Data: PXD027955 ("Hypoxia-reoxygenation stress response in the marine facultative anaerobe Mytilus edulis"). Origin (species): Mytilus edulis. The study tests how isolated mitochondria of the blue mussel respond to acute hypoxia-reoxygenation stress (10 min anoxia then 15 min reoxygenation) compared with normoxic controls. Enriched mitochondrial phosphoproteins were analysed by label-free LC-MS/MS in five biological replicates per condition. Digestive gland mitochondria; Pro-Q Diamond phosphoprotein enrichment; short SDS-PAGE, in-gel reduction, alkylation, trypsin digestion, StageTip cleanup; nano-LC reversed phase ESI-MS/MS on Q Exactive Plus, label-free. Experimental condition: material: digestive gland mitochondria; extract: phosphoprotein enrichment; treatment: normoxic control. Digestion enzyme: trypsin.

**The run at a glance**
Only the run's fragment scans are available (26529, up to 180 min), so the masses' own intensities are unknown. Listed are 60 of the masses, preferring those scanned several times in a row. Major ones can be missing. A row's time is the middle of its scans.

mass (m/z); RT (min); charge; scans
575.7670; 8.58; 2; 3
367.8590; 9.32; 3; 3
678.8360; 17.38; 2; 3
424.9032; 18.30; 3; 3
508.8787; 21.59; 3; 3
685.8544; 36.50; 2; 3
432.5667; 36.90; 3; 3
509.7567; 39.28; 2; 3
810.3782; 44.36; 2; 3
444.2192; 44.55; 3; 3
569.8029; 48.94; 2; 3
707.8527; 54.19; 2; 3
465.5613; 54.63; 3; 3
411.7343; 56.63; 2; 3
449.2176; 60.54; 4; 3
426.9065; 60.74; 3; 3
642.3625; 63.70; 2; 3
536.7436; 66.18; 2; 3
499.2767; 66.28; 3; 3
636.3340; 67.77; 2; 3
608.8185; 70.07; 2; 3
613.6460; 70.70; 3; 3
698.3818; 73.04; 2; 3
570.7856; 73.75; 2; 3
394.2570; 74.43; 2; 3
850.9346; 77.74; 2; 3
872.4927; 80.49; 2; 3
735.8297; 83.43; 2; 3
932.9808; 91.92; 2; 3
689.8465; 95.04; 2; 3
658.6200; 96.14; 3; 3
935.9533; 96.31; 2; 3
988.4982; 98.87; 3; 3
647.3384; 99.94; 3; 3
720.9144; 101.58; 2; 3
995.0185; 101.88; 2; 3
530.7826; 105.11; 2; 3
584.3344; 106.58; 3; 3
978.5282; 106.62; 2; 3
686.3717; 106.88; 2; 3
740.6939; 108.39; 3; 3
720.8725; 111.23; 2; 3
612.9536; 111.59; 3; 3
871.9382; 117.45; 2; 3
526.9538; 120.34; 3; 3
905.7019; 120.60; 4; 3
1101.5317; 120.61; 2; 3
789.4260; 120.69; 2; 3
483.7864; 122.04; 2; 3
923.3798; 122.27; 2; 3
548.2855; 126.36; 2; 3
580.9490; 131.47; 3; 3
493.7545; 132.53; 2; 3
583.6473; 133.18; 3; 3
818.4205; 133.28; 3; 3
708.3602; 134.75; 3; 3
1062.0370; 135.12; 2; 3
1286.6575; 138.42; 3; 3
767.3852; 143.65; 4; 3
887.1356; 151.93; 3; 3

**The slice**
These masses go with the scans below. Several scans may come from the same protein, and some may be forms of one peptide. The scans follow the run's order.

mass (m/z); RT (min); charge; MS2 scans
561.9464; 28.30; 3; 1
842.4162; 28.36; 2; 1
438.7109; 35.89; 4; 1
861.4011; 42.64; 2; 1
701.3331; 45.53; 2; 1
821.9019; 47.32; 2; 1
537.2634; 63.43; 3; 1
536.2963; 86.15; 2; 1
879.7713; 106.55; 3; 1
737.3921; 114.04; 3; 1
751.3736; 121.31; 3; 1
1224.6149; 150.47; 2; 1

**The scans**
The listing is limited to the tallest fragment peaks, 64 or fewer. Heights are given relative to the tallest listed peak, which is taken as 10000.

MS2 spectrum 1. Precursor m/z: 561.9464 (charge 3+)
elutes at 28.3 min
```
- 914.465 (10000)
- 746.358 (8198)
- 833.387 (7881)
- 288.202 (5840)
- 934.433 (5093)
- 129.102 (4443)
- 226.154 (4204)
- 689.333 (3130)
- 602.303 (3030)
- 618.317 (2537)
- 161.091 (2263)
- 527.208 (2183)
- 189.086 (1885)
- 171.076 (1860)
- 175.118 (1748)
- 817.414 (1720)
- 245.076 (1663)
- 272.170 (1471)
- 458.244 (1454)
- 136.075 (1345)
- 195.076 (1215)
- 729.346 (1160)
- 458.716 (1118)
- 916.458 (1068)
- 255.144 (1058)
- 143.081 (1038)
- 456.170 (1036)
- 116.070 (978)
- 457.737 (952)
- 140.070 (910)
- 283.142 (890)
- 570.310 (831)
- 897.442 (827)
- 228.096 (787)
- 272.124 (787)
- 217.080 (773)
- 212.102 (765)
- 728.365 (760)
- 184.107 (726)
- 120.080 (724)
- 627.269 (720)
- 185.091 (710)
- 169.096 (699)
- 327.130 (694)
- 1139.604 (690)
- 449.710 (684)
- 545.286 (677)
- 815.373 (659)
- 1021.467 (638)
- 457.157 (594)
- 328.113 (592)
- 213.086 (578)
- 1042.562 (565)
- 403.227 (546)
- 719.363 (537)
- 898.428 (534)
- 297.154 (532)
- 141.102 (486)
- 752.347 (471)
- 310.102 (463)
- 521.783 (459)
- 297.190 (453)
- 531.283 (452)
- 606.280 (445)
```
Marked peaks: 175.118 [y1]; 288.202 [y2]; 403.227 [y3]; 531.283 [y4]; 618.317 [y5]; 817.414 [y7]; 914.465 [y8]; 457.737 [y8++]; 1042.562 [y9]; 521.783 [y9++]; 1139.604 [y10]; 570.310 [y10++]; 728.365 [y6-H2O]; 729.346 [y6-NH3]; 897.442 [y8-NH3]; 212.102 [b2-H2O]; 213.086 [b2-NH3]; 327.130 [b3-H2O]; 328.113 [b3-NH3]; 456.170 [b4-H2O]; 457.157 [b4-NH3]; 527.208 [b5-H2O]; 752.347 [b7-H2O]; 746.358 [b14-H2O++]; 141.102 [int. AP-CO]; 169.096 [int. AP]; 189.086 [int. TD-CO]; 217.080 [int. TD]; 226.154 [int. PK]; 245.076 [int. DE]; 297.154 [int. PAQ]; 297.190 [int. APK]; 627.269 [int. PAQSQD]
Shortlist:
1) QTDEAPKPAQSQDLR 99%
Protein: DYNC1I (MEDL_37936, A0A8S3T6Y6)

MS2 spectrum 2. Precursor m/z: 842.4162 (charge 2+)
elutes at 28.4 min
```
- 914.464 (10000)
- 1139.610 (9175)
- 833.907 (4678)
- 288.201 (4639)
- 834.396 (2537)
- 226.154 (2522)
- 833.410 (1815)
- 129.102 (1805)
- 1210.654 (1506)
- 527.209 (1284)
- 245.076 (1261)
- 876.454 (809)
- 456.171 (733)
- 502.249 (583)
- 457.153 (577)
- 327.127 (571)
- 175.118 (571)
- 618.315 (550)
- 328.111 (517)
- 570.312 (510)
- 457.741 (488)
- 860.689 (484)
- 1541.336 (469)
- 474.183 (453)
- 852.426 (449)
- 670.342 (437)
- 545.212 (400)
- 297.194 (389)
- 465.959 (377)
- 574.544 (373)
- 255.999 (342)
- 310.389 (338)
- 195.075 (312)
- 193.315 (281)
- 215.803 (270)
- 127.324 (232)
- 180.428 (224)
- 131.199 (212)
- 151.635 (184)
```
Same neutral mass as scan 1, in a different charge state and at about the same time. The peaks in common include that scan's y1, y2, y5, y8, y8++, y10 and y10++.
Marked peaks: 175.118 [y1]; 288.201 [y2]; 618.315 [y5]; 914.464 [y8]; 457.741 [y8++]; 1139.610 [y10]; 570.312 [y10++]; 1210.654 [y11]; 670.342 [y12++]; 474.183 [b4]; 545.212 [b5]; 327.127 [b3-H2O]; 328.111 [b3-NH3]; 456.171 [b4-H2O]; 457.153 [b4-NH3]; 527.209 [b5-H2O]; 833.410 [parent-H2O++]; 833.907 [parent-NH3++]; 226.154 [int. PK]; 245.076 [int. DE]
Shortlist:
1) QTDEAPKPAQSQDLR 99%
Protein: DYNC1I (MEDL_37936, A0A8S3T6Y6)

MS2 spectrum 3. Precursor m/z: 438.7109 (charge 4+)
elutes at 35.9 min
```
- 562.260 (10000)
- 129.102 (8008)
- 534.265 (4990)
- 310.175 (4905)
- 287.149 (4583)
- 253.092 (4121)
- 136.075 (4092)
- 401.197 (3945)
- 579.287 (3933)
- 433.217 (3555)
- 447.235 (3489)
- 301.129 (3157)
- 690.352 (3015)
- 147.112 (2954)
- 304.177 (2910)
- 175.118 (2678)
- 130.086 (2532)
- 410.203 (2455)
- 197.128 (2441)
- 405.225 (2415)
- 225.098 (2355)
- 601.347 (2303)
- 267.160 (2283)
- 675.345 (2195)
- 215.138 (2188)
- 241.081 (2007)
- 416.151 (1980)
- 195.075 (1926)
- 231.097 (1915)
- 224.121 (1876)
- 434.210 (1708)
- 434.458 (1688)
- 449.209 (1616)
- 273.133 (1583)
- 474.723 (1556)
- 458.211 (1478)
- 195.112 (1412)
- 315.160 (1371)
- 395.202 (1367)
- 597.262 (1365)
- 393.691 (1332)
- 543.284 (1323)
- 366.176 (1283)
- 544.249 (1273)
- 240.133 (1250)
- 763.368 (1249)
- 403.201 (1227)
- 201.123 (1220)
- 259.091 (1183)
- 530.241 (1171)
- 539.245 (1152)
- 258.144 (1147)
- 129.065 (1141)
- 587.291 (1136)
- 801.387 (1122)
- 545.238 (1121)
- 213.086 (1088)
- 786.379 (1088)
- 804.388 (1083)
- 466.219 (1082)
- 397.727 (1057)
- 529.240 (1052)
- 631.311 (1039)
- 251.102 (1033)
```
Marked peaks: 147.112 [y1]; 310.175 [y2]; 447.235 [y3]; 224.121 [y3++]; 675.345 [y5]; 804.388 [y6]; 304.177 [b2]; 433.217 [b3]; 562.260 [b4]; 690.352 [b5]; 410.203 [b6++]; 474.723 [b7++]; 539.245 [b8++]; 129.102 [y1-H2O]; 130.086 [y1-NH3]; 786.379 [y6-H2O]; 393.691 [y6-H2O++]; 458.211 [y7-H2O++]; 287.149 [b2-NH3]; 544.249 [b4-H2O]; 545.238 [b4-NH3]; 801.387 [b6-H2O]; 401.197 [b6-H2O++]; 530.241 [b8-H2O++]; 405.225 [a3]; 534.265 [a4]; 434.210 [parent-H2O++++]; 434.458 [parent-NH3++++]; 225.098 [int. DH-CO]; 231.097 [int. EE-CO]; 240.133 [int. EK-H2O]; 241.081 [int. EE-H2O]; 253.092 [int. DH]; 258.144 [int. EK]; 259.091 [int. EE]; 273.133 [int. HY-CO]; 301.129 [int. HY]; 366.176 [int. LDH]; 529.240 [int. LDHY]; 543.284 [int. REEK]; 136.075 [Imm-Y]
Shortlist:
1) FREEKEEELDHYK 99%
Protein: Eukaryotic translation initiation factor 3 subunit B (MEDL_25390, A0A8S3RQG0)

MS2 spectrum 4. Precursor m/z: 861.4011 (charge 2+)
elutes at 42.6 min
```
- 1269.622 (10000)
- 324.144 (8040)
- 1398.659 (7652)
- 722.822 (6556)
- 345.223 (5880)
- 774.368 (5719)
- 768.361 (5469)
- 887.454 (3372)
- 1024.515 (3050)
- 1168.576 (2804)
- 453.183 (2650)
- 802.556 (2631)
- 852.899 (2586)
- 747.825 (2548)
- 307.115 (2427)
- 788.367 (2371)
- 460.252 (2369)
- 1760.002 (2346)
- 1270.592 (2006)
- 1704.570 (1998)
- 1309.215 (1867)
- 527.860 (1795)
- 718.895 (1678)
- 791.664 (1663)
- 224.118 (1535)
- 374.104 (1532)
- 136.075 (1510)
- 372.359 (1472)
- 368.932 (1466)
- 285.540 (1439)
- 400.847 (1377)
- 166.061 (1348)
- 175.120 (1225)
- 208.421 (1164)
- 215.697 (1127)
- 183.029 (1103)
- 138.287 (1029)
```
Marked peaks: 175.120 [y1]; 345.223 [y3]; 460.252 [y4]; 774.368 [y8]; 887.454 [y9]; 1024.515 [y10]; 1168.576 [y12]; 1269.622 [y13]; 1398.659 [y14]; 768.361 [y15++]; 324.144 [b2]; 453.183 [b3]; 852.899 [parent-NH3++]
Shortlist:
1) WHETGSHIAAGDDIGR 99%
Protein: DYNC1I (MEDL_37936, A0A8S3T6Y6)

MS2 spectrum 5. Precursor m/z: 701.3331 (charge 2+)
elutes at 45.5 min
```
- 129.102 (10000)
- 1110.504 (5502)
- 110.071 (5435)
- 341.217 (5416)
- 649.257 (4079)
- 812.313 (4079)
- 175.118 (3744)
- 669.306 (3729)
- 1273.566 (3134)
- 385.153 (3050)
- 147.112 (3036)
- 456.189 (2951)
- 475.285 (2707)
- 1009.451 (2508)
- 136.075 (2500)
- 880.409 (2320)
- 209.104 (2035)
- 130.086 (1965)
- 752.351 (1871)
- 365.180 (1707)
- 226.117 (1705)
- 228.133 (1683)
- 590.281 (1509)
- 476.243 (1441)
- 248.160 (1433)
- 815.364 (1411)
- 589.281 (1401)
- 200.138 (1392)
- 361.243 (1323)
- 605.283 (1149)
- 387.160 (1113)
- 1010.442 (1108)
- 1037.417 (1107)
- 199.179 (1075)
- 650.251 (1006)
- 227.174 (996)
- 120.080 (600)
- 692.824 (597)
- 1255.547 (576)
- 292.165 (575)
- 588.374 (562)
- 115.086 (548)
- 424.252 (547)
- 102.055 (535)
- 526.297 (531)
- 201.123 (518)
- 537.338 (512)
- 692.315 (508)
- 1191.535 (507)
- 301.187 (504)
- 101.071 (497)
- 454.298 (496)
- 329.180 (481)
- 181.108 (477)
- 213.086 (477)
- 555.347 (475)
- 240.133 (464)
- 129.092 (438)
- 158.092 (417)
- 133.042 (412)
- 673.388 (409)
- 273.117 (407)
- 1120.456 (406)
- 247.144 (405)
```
Marked peaks: 175.118 [y1]; 476.243 [y4]; 605.283 [y5]; 752.351 [y6]; 880.409 [y7]; 1009.451 [y8]; 1110.504 [y9]; 1273.566 [y10]; 292.165 [b2]; 158.092 [y1-NH3]; 273.117 [y2-NH3]; 1255.547 [y10-H2O]; 692.315 [parent-H2O++]; 692.824 [parent-NH3++]; 101.071 [Imm-Q]; 102.055 [Imm-E]; 120.080 [Imm-F]; 136.075 [Imm-Y]
Shortlist:
1) KYTEQFESVDR 99%
Protein: Eukaryotic translation initiation factor 3 subunit B (MEDL_25390, A0A8S3RQG0)

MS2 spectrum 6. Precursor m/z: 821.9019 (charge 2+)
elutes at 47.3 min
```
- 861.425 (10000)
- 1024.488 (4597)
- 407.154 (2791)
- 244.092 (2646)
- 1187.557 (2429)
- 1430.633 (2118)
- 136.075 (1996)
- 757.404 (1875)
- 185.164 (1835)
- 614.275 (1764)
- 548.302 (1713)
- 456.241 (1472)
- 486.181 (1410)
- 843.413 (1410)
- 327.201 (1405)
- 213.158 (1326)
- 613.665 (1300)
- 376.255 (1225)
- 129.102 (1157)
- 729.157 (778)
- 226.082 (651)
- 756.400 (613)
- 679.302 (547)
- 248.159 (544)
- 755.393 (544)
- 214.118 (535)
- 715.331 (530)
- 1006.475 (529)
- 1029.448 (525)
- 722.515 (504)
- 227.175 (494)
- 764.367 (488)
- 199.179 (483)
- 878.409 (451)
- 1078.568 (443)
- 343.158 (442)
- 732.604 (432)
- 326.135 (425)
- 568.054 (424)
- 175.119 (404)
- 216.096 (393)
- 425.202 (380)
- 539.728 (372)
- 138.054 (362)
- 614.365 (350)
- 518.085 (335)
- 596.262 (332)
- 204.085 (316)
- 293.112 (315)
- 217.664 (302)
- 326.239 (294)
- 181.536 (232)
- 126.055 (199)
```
Marked peaks: 248.159 [y2]; 376.255 [y3]; 548.302 [y5]; 764.367 [y7]; 861.425 [y8]; 1024.488 [y9]; 1187.557 [y10]; 1430.633 [y12]; 213.158 [b2]; 327.201 [b3]; 456.241 [b4]; 129.102 [y1-H2O]; 843.413 [y8-H2O]; 1006.475 [y9-H2O]; 185.164 [a2]; 214.118 [int. VN]; 216.096 [int. NE-CO]; 226.082 [int. NE-H2O]; 244.092 [int. NE]; 293.112 [int. EY]; 343.158 [int. VNE]; 407.154 [int. NEY]; 486.181 [int. PTDGD]; 614.275 [int. PTDGDK]; 136.075 [Imm-Y]
Shortlist:
1) IVNEYYPTDGDKTK 99%
Protein: Eukaryotic translation initiation factor 3 subunit B (MEDL_25390, A0A8S3RQG0)

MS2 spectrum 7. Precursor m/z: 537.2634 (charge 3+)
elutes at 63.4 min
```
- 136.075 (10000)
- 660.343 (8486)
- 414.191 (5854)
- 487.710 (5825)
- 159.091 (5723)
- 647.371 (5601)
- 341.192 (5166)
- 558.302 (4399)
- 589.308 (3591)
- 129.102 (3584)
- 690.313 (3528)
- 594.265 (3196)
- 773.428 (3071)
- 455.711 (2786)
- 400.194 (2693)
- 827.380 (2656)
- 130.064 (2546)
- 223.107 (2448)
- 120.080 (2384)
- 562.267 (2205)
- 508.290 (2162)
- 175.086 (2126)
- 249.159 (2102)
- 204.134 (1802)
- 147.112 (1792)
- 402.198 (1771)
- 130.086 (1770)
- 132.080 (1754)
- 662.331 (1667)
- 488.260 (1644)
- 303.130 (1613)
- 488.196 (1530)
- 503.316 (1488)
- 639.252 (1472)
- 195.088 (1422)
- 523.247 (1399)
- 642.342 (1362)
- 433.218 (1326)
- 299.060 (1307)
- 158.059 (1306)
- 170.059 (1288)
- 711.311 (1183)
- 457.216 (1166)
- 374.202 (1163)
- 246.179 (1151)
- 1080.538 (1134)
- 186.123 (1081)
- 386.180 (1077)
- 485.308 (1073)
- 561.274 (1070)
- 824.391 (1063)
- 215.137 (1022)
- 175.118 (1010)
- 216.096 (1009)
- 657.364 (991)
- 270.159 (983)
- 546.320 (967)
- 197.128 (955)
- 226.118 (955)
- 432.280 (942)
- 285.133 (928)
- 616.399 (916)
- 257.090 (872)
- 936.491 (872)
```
Marked peaks: 147.112 [y1]; 204.134 [y2]; 341.192 [y3]; 488.260 [y4]; 589.308 [y5]; 660.343 [y6]; 773.428 [y7]; 936.491 [y8]; 1080.538 [y10]; 129.102 [y1-H2O]; 130.086 [y1-NH3]; 186.123 [y2-H2O]; 386.180 [int. TFH]; 457.216 [int. ATFH]; 120.080 [Imm-F]; 136.075 [Imm-Y]; 159.091 [Imm-W]
Shortlist:
1) WSQQGSYLATFHGK 99%
Protein: Eukaryotic translation initiation factor 3 subunit B (MEDL_25390, A0A8S3RQG0)

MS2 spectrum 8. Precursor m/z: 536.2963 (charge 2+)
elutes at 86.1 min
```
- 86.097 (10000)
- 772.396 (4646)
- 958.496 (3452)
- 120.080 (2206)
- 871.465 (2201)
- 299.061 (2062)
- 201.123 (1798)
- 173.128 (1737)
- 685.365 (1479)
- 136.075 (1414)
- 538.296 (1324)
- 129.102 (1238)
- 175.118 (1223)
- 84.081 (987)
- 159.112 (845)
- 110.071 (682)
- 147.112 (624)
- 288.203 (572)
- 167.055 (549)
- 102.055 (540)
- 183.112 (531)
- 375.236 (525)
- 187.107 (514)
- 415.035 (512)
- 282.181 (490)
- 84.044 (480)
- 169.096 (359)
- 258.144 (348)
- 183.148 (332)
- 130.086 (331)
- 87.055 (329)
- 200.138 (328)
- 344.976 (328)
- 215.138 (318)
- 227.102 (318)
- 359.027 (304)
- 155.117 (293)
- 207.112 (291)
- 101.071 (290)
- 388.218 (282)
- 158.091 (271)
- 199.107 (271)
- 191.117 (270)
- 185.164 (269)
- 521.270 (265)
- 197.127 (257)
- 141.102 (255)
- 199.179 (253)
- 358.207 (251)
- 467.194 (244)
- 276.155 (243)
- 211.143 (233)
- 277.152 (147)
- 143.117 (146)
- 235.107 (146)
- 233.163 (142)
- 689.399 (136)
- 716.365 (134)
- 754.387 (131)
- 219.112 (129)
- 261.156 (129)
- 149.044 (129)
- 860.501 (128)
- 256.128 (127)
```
Marked peaks: 175.118 [y1]; 288.203 [y2]; 375.236 [y3]; 538.296 [y4]; 685.365 [y5]; 772.396 [y6]; 871.465 [y7]; 958.496 [y8]; 201.123 [b2]; 158.091 [y1-NH3]; 358.207 [y3-NH3]; 521.270 [y4-NH3]; 754.387 [y6-H2O]; 183.112 [b2-H2O]; 282.181 [b3-H2O]; 173.128 [a2]; 159.112 [int. SV-CO]; 169.096 [int. SV-H2O]; 187.107 [int. SV]; 207.112 [int. SF-CO]; 235.107 [int. SF]; 86.097 [Imm-L/I]; 120.080 [Imm-F]; 136.075 [Imm-Y]
Shortlist:
1) ISVSFYSIR 99%
Protein: Eukaryotic translation initiation factor 3 subunit B (MEDL_25390, A0A8S3RQG0)

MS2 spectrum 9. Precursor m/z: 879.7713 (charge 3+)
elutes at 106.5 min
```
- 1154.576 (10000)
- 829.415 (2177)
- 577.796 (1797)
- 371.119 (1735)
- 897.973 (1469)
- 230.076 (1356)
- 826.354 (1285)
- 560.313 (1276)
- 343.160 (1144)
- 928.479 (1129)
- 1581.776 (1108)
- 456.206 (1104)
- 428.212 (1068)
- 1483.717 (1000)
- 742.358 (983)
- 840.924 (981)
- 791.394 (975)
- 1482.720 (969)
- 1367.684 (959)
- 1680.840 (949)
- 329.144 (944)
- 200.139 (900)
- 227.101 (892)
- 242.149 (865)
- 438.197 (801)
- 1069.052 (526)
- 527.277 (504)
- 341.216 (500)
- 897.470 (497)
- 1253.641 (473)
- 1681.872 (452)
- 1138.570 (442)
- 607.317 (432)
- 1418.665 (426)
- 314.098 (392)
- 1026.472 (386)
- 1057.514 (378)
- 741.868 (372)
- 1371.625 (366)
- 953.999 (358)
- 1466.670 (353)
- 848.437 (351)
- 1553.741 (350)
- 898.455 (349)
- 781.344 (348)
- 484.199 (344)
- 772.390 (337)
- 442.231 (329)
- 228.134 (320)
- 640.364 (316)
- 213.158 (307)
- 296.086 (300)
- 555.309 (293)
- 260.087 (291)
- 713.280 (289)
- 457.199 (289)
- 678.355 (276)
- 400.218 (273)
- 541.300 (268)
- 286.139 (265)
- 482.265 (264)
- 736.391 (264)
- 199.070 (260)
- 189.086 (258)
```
Marked peaks: 560.313 [y4]; 772.390 [y6]; 829.415 [y7]; 928.479 [y8]; 1057.514 [y9]; 1154.576 [y10]; 577.796 [y10++]; 1253.641 [y11]; 1367.684 [y12]; 1482.720 [y13]; 741.868 [y13++]; 1581.776 [y14]; 791.394 [y14++]; 1680.840 [y15]; 840.924 [y15++]; 897.470 [y16++]; 953.999 [y17++]; 1483.717 [b14]; 199.070 [b2-H2O]; 314.098 [b3-H2O]; 371.119 [b4-H2O]; 484.199 [b5-H2O]; 713.280 [b7-H2O]; 826.354 [b8-H2O]; 1138.570 [b11-NH3]; 189.086 [a2]; 200.139 [int. NI-CO]; 213.158 [int. IV]; 227.101 [int. PE]; 228.134 [int. NI]; 230.076 [int. DN]; 260.087 [int. SDG]; 286.139 [int. DGI]; 329.144 [int. VDN]; 341.216 [int. NII]; 343.160 [int. IDN]; 428.212 [int. VVDN]
Shortlist:
1) ESDGIDNIIVVDNVPEVGPDRQEK 99%
Protein: Eukaryotic translation initiation factor 3 subunit B (MEDL_25390, A0A8S3RQG0)

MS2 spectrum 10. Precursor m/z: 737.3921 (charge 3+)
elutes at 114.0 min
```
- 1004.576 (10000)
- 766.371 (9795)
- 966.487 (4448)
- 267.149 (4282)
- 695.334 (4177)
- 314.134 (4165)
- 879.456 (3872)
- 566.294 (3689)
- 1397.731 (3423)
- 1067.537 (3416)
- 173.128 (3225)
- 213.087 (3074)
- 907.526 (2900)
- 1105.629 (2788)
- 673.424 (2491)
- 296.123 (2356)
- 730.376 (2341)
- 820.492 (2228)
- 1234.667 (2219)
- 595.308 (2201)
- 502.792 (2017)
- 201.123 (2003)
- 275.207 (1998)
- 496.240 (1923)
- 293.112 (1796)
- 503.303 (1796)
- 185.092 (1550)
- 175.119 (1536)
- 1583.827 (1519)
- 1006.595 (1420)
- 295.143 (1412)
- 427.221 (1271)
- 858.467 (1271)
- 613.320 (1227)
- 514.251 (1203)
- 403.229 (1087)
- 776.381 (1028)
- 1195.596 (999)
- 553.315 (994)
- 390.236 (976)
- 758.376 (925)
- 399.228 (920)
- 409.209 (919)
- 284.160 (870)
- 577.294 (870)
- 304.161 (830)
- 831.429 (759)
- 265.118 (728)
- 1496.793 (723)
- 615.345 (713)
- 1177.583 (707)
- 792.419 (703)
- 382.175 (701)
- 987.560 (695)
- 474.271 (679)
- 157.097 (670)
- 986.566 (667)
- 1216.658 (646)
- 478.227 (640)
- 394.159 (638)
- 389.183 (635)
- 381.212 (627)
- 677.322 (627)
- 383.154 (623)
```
Marked peaks: 275.207 [y2]; 390.236 [y3]; 673.424 [y6]; 820.492 [y7]; 907.526 [y8]; 1004.576 [y9]; 502.792 [y9++]; 1105.629 [y10]; 553.315 [y10++]; 1234.667 [y11]; 1397.731 [y12]; 1496.793 [y13]; 1583.827 [y14]; 792.419 [y14++]; 201.123 [b2]; 514.251 [b5]; 986.566 [y9-H2O]; 1216.658 [y11-H2O]; 496.240 [b5-H2O]; 173.128 [a2]; 296.123 [int. PDT-H2O]; 314.134 [int. PDT]; 389.183 [int. PSFG]; 394.159 [int. YET]; 427.221 [int. PDTL]; 613.320 [int. PDTLSV]; 615.345 [int. PSFGLL]
Shortlist:
1) ISPDTLSVYETPSFGLLDKK 99%
Protein: Eukaryotic translation initiation factor 3 subunit B (MEDL_25390, A0A8S3RQG0)

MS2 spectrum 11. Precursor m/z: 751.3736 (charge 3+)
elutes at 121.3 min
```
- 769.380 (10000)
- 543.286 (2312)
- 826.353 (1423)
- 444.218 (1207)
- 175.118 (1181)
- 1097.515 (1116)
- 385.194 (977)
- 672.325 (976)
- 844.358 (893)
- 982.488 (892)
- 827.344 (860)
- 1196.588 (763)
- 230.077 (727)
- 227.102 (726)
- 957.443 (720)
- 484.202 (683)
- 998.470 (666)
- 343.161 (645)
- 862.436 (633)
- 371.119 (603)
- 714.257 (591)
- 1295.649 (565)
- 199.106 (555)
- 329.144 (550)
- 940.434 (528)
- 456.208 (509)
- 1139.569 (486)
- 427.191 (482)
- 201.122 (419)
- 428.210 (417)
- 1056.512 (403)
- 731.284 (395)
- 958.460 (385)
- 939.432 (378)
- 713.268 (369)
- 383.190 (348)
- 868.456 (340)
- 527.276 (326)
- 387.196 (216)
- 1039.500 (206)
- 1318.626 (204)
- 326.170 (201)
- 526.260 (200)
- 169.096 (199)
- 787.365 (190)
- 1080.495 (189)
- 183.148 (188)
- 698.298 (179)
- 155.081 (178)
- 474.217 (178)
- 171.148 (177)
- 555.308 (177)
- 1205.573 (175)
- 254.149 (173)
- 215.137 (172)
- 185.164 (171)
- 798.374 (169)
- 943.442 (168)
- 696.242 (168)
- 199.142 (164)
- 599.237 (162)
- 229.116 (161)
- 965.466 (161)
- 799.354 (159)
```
Relative to scan 9, this peptide measures about 385.19 Da lighter. Shifted by that mass: that scan's y4 to 175.118 (y1 here), y6 to 387.196 (y3 here), y7 to 444.218 (y4 here), y8 to 543.286 (y5 here), y9 to 672.325 (y6 here).
Marked peaks: 175.118 [y1]; 387.196 [y3]; 444.218 [y4]; 543.286 [y5]; 672.325 [y6]; 769.380 [y7]; 385.194 [y7++]; 868.456 [y8]; 982.488 [y9]; 1097.515 [y10]; 1196.588 [y11]; 1295.649 [y12]; 731.284 [b7]; 844.358 [b8]; 957.443 [b9]; 1056.512 [b10]; 427.191 [y4-NH3]; 526.260 [y5-NH3]; 965.466 [y9-NH3]; 1080.495 [y10-NH3]; 371.119 [b4-H2O]; 484.202 [b5-H2O]; 713.268 [b7-H2O]; 714.257 [b7-NH3]; 826.353 [b8-H2O]; 827.344 [b8-NH3]; 939.432 [b9-H2O]; 1039.500 [b10-NH3]; 155.081 [int. GP]; 171.148 [int. VV-CO]; 199.106 [int. PE-CO]; 199.142 [int. VV]; 201.122 [int. ID-CO]; 227.102 [int. PE]; 229.116 [int. ID]; 230.077 [int. DN]; 254.149 [int. VGP]; 326.170 [int. VPE]; 329.144 [int. VDN]; 343.161 [int. IDN]; 383.190 [int. PEVG]; 428.210 [int. VVDN]
Shortlist:
1) ESDGIDNIIVVDNVPEVGPDR 99%
Protein: Eukaryotic translation initiation factor 3 subunit B (MEDL_25390, A0A8S3RQG0)

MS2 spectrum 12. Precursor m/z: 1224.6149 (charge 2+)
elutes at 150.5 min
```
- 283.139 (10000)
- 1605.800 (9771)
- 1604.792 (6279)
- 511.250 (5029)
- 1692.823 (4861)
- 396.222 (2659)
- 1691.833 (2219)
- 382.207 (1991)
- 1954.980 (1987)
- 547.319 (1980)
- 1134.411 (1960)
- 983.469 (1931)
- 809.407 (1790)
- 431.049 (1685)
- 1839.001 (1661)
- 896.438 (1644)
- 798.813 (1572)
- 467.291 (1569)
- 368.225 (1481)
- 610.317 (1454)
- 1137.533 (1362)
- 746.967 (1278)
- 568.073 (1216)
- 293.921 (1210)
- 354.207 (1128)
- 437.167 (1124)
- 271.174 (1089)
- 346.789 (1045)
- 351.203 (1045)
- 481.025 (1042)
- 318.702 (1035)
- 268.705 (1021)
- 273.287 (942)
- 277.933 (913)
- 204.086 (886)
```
Marked peaks: 547.319 [y4]; 809.407 [y6]; 896.438 [y7]; 983.469 [y8]; 1604.792 [y13]; 1691.833 [y14]; 382.207 [b4]; 610.317 [b6]; 283.139 [int. PGQ]; 396.222 [int. PGQI]; 437.167 [int. SSFD]; 511.250 [int. PGQID]; 1605.800 [y13 M+1]
Shortlist:
1) VPGQIDFSPYFLTSSFDWTIK 90%
Protein: DYNC1I (MEDL_37936, A0A8S3T6Y6)

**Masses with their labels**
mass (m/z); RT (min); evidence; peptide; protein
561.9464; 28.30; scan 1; QTDEAPKPAQSQDLR; DYNC1I (A0A8S3T6Y6)
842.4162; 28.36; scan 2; QTDEAPKPAQSQDLR; DYNC1I (A0A8S3T6Y6)
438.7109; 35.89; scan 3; FREEKEEELDHYK; Eukaryotic translation initiation factor 3 subunit B (A0A8S3RQG0)
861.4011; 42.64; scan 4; WHETGSHIAAGDDIGR; DYNC1I (A0A8S3T6Y6)
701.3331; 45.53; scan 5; KYTEQFESVDR; Eukaryotic translation initiation factor 3 subunit B (A0A8S3RQG0)
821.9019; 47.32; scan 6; IVNEYYPTDGDKTK; Eukaryotic translation initiation factor 3 subunit B (A0A8S3RQG0)
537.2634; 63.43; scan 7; WSQQGSYLATFHGK; Eukaryotic translation initiation factor 3 subunit B (A0A8S3RQG0)
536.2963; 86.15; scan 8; ISVSFYSIR; Eukaryotic translation initiation factor 3 subunit B (A0A8S3RQG0)
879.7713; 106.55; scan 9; ESDGIDNIIVVDNVPEVGPDRQEK; Eukaryotic translation initiation factor 3 subunit B (A0A8S3RQG0)
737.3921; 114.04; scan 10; ISPDTLSVYETPSFGLLDKK; Eukaryotic translation initiation factor 3 subunit B (A0A8S3RQG0)
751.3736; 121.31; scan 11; ESDGIDNIIVVDNVPEVGPDR; Eukaryotic translation initiation factor 3 subunit B (A0A8S3RQG0)
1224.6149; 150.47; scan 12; VPGQIDFSPYFLTSSFDWTIK; DYNC1I (A0A8S3T6Y6)

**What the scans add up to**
- Scans 1, 2, 4 and 12: 3 peptides of DYNC1I (MEDL_37936, A0A8S3T6Y6). These scans cover residues 33-47, 516-536 and 607-622 of its 672 residues.
- Scans 3, 5, 6, 7, 8, 9, 10 and 11: 8 peptides of Eukaryotic translation initiation factor 3 subunit B (MEDL_25390, A0A8S3RQG0). These scans cover residues 59-82, 97-110, 222-235, 321-340, 477-485, 615-625 and 649-661 of its 699 residues.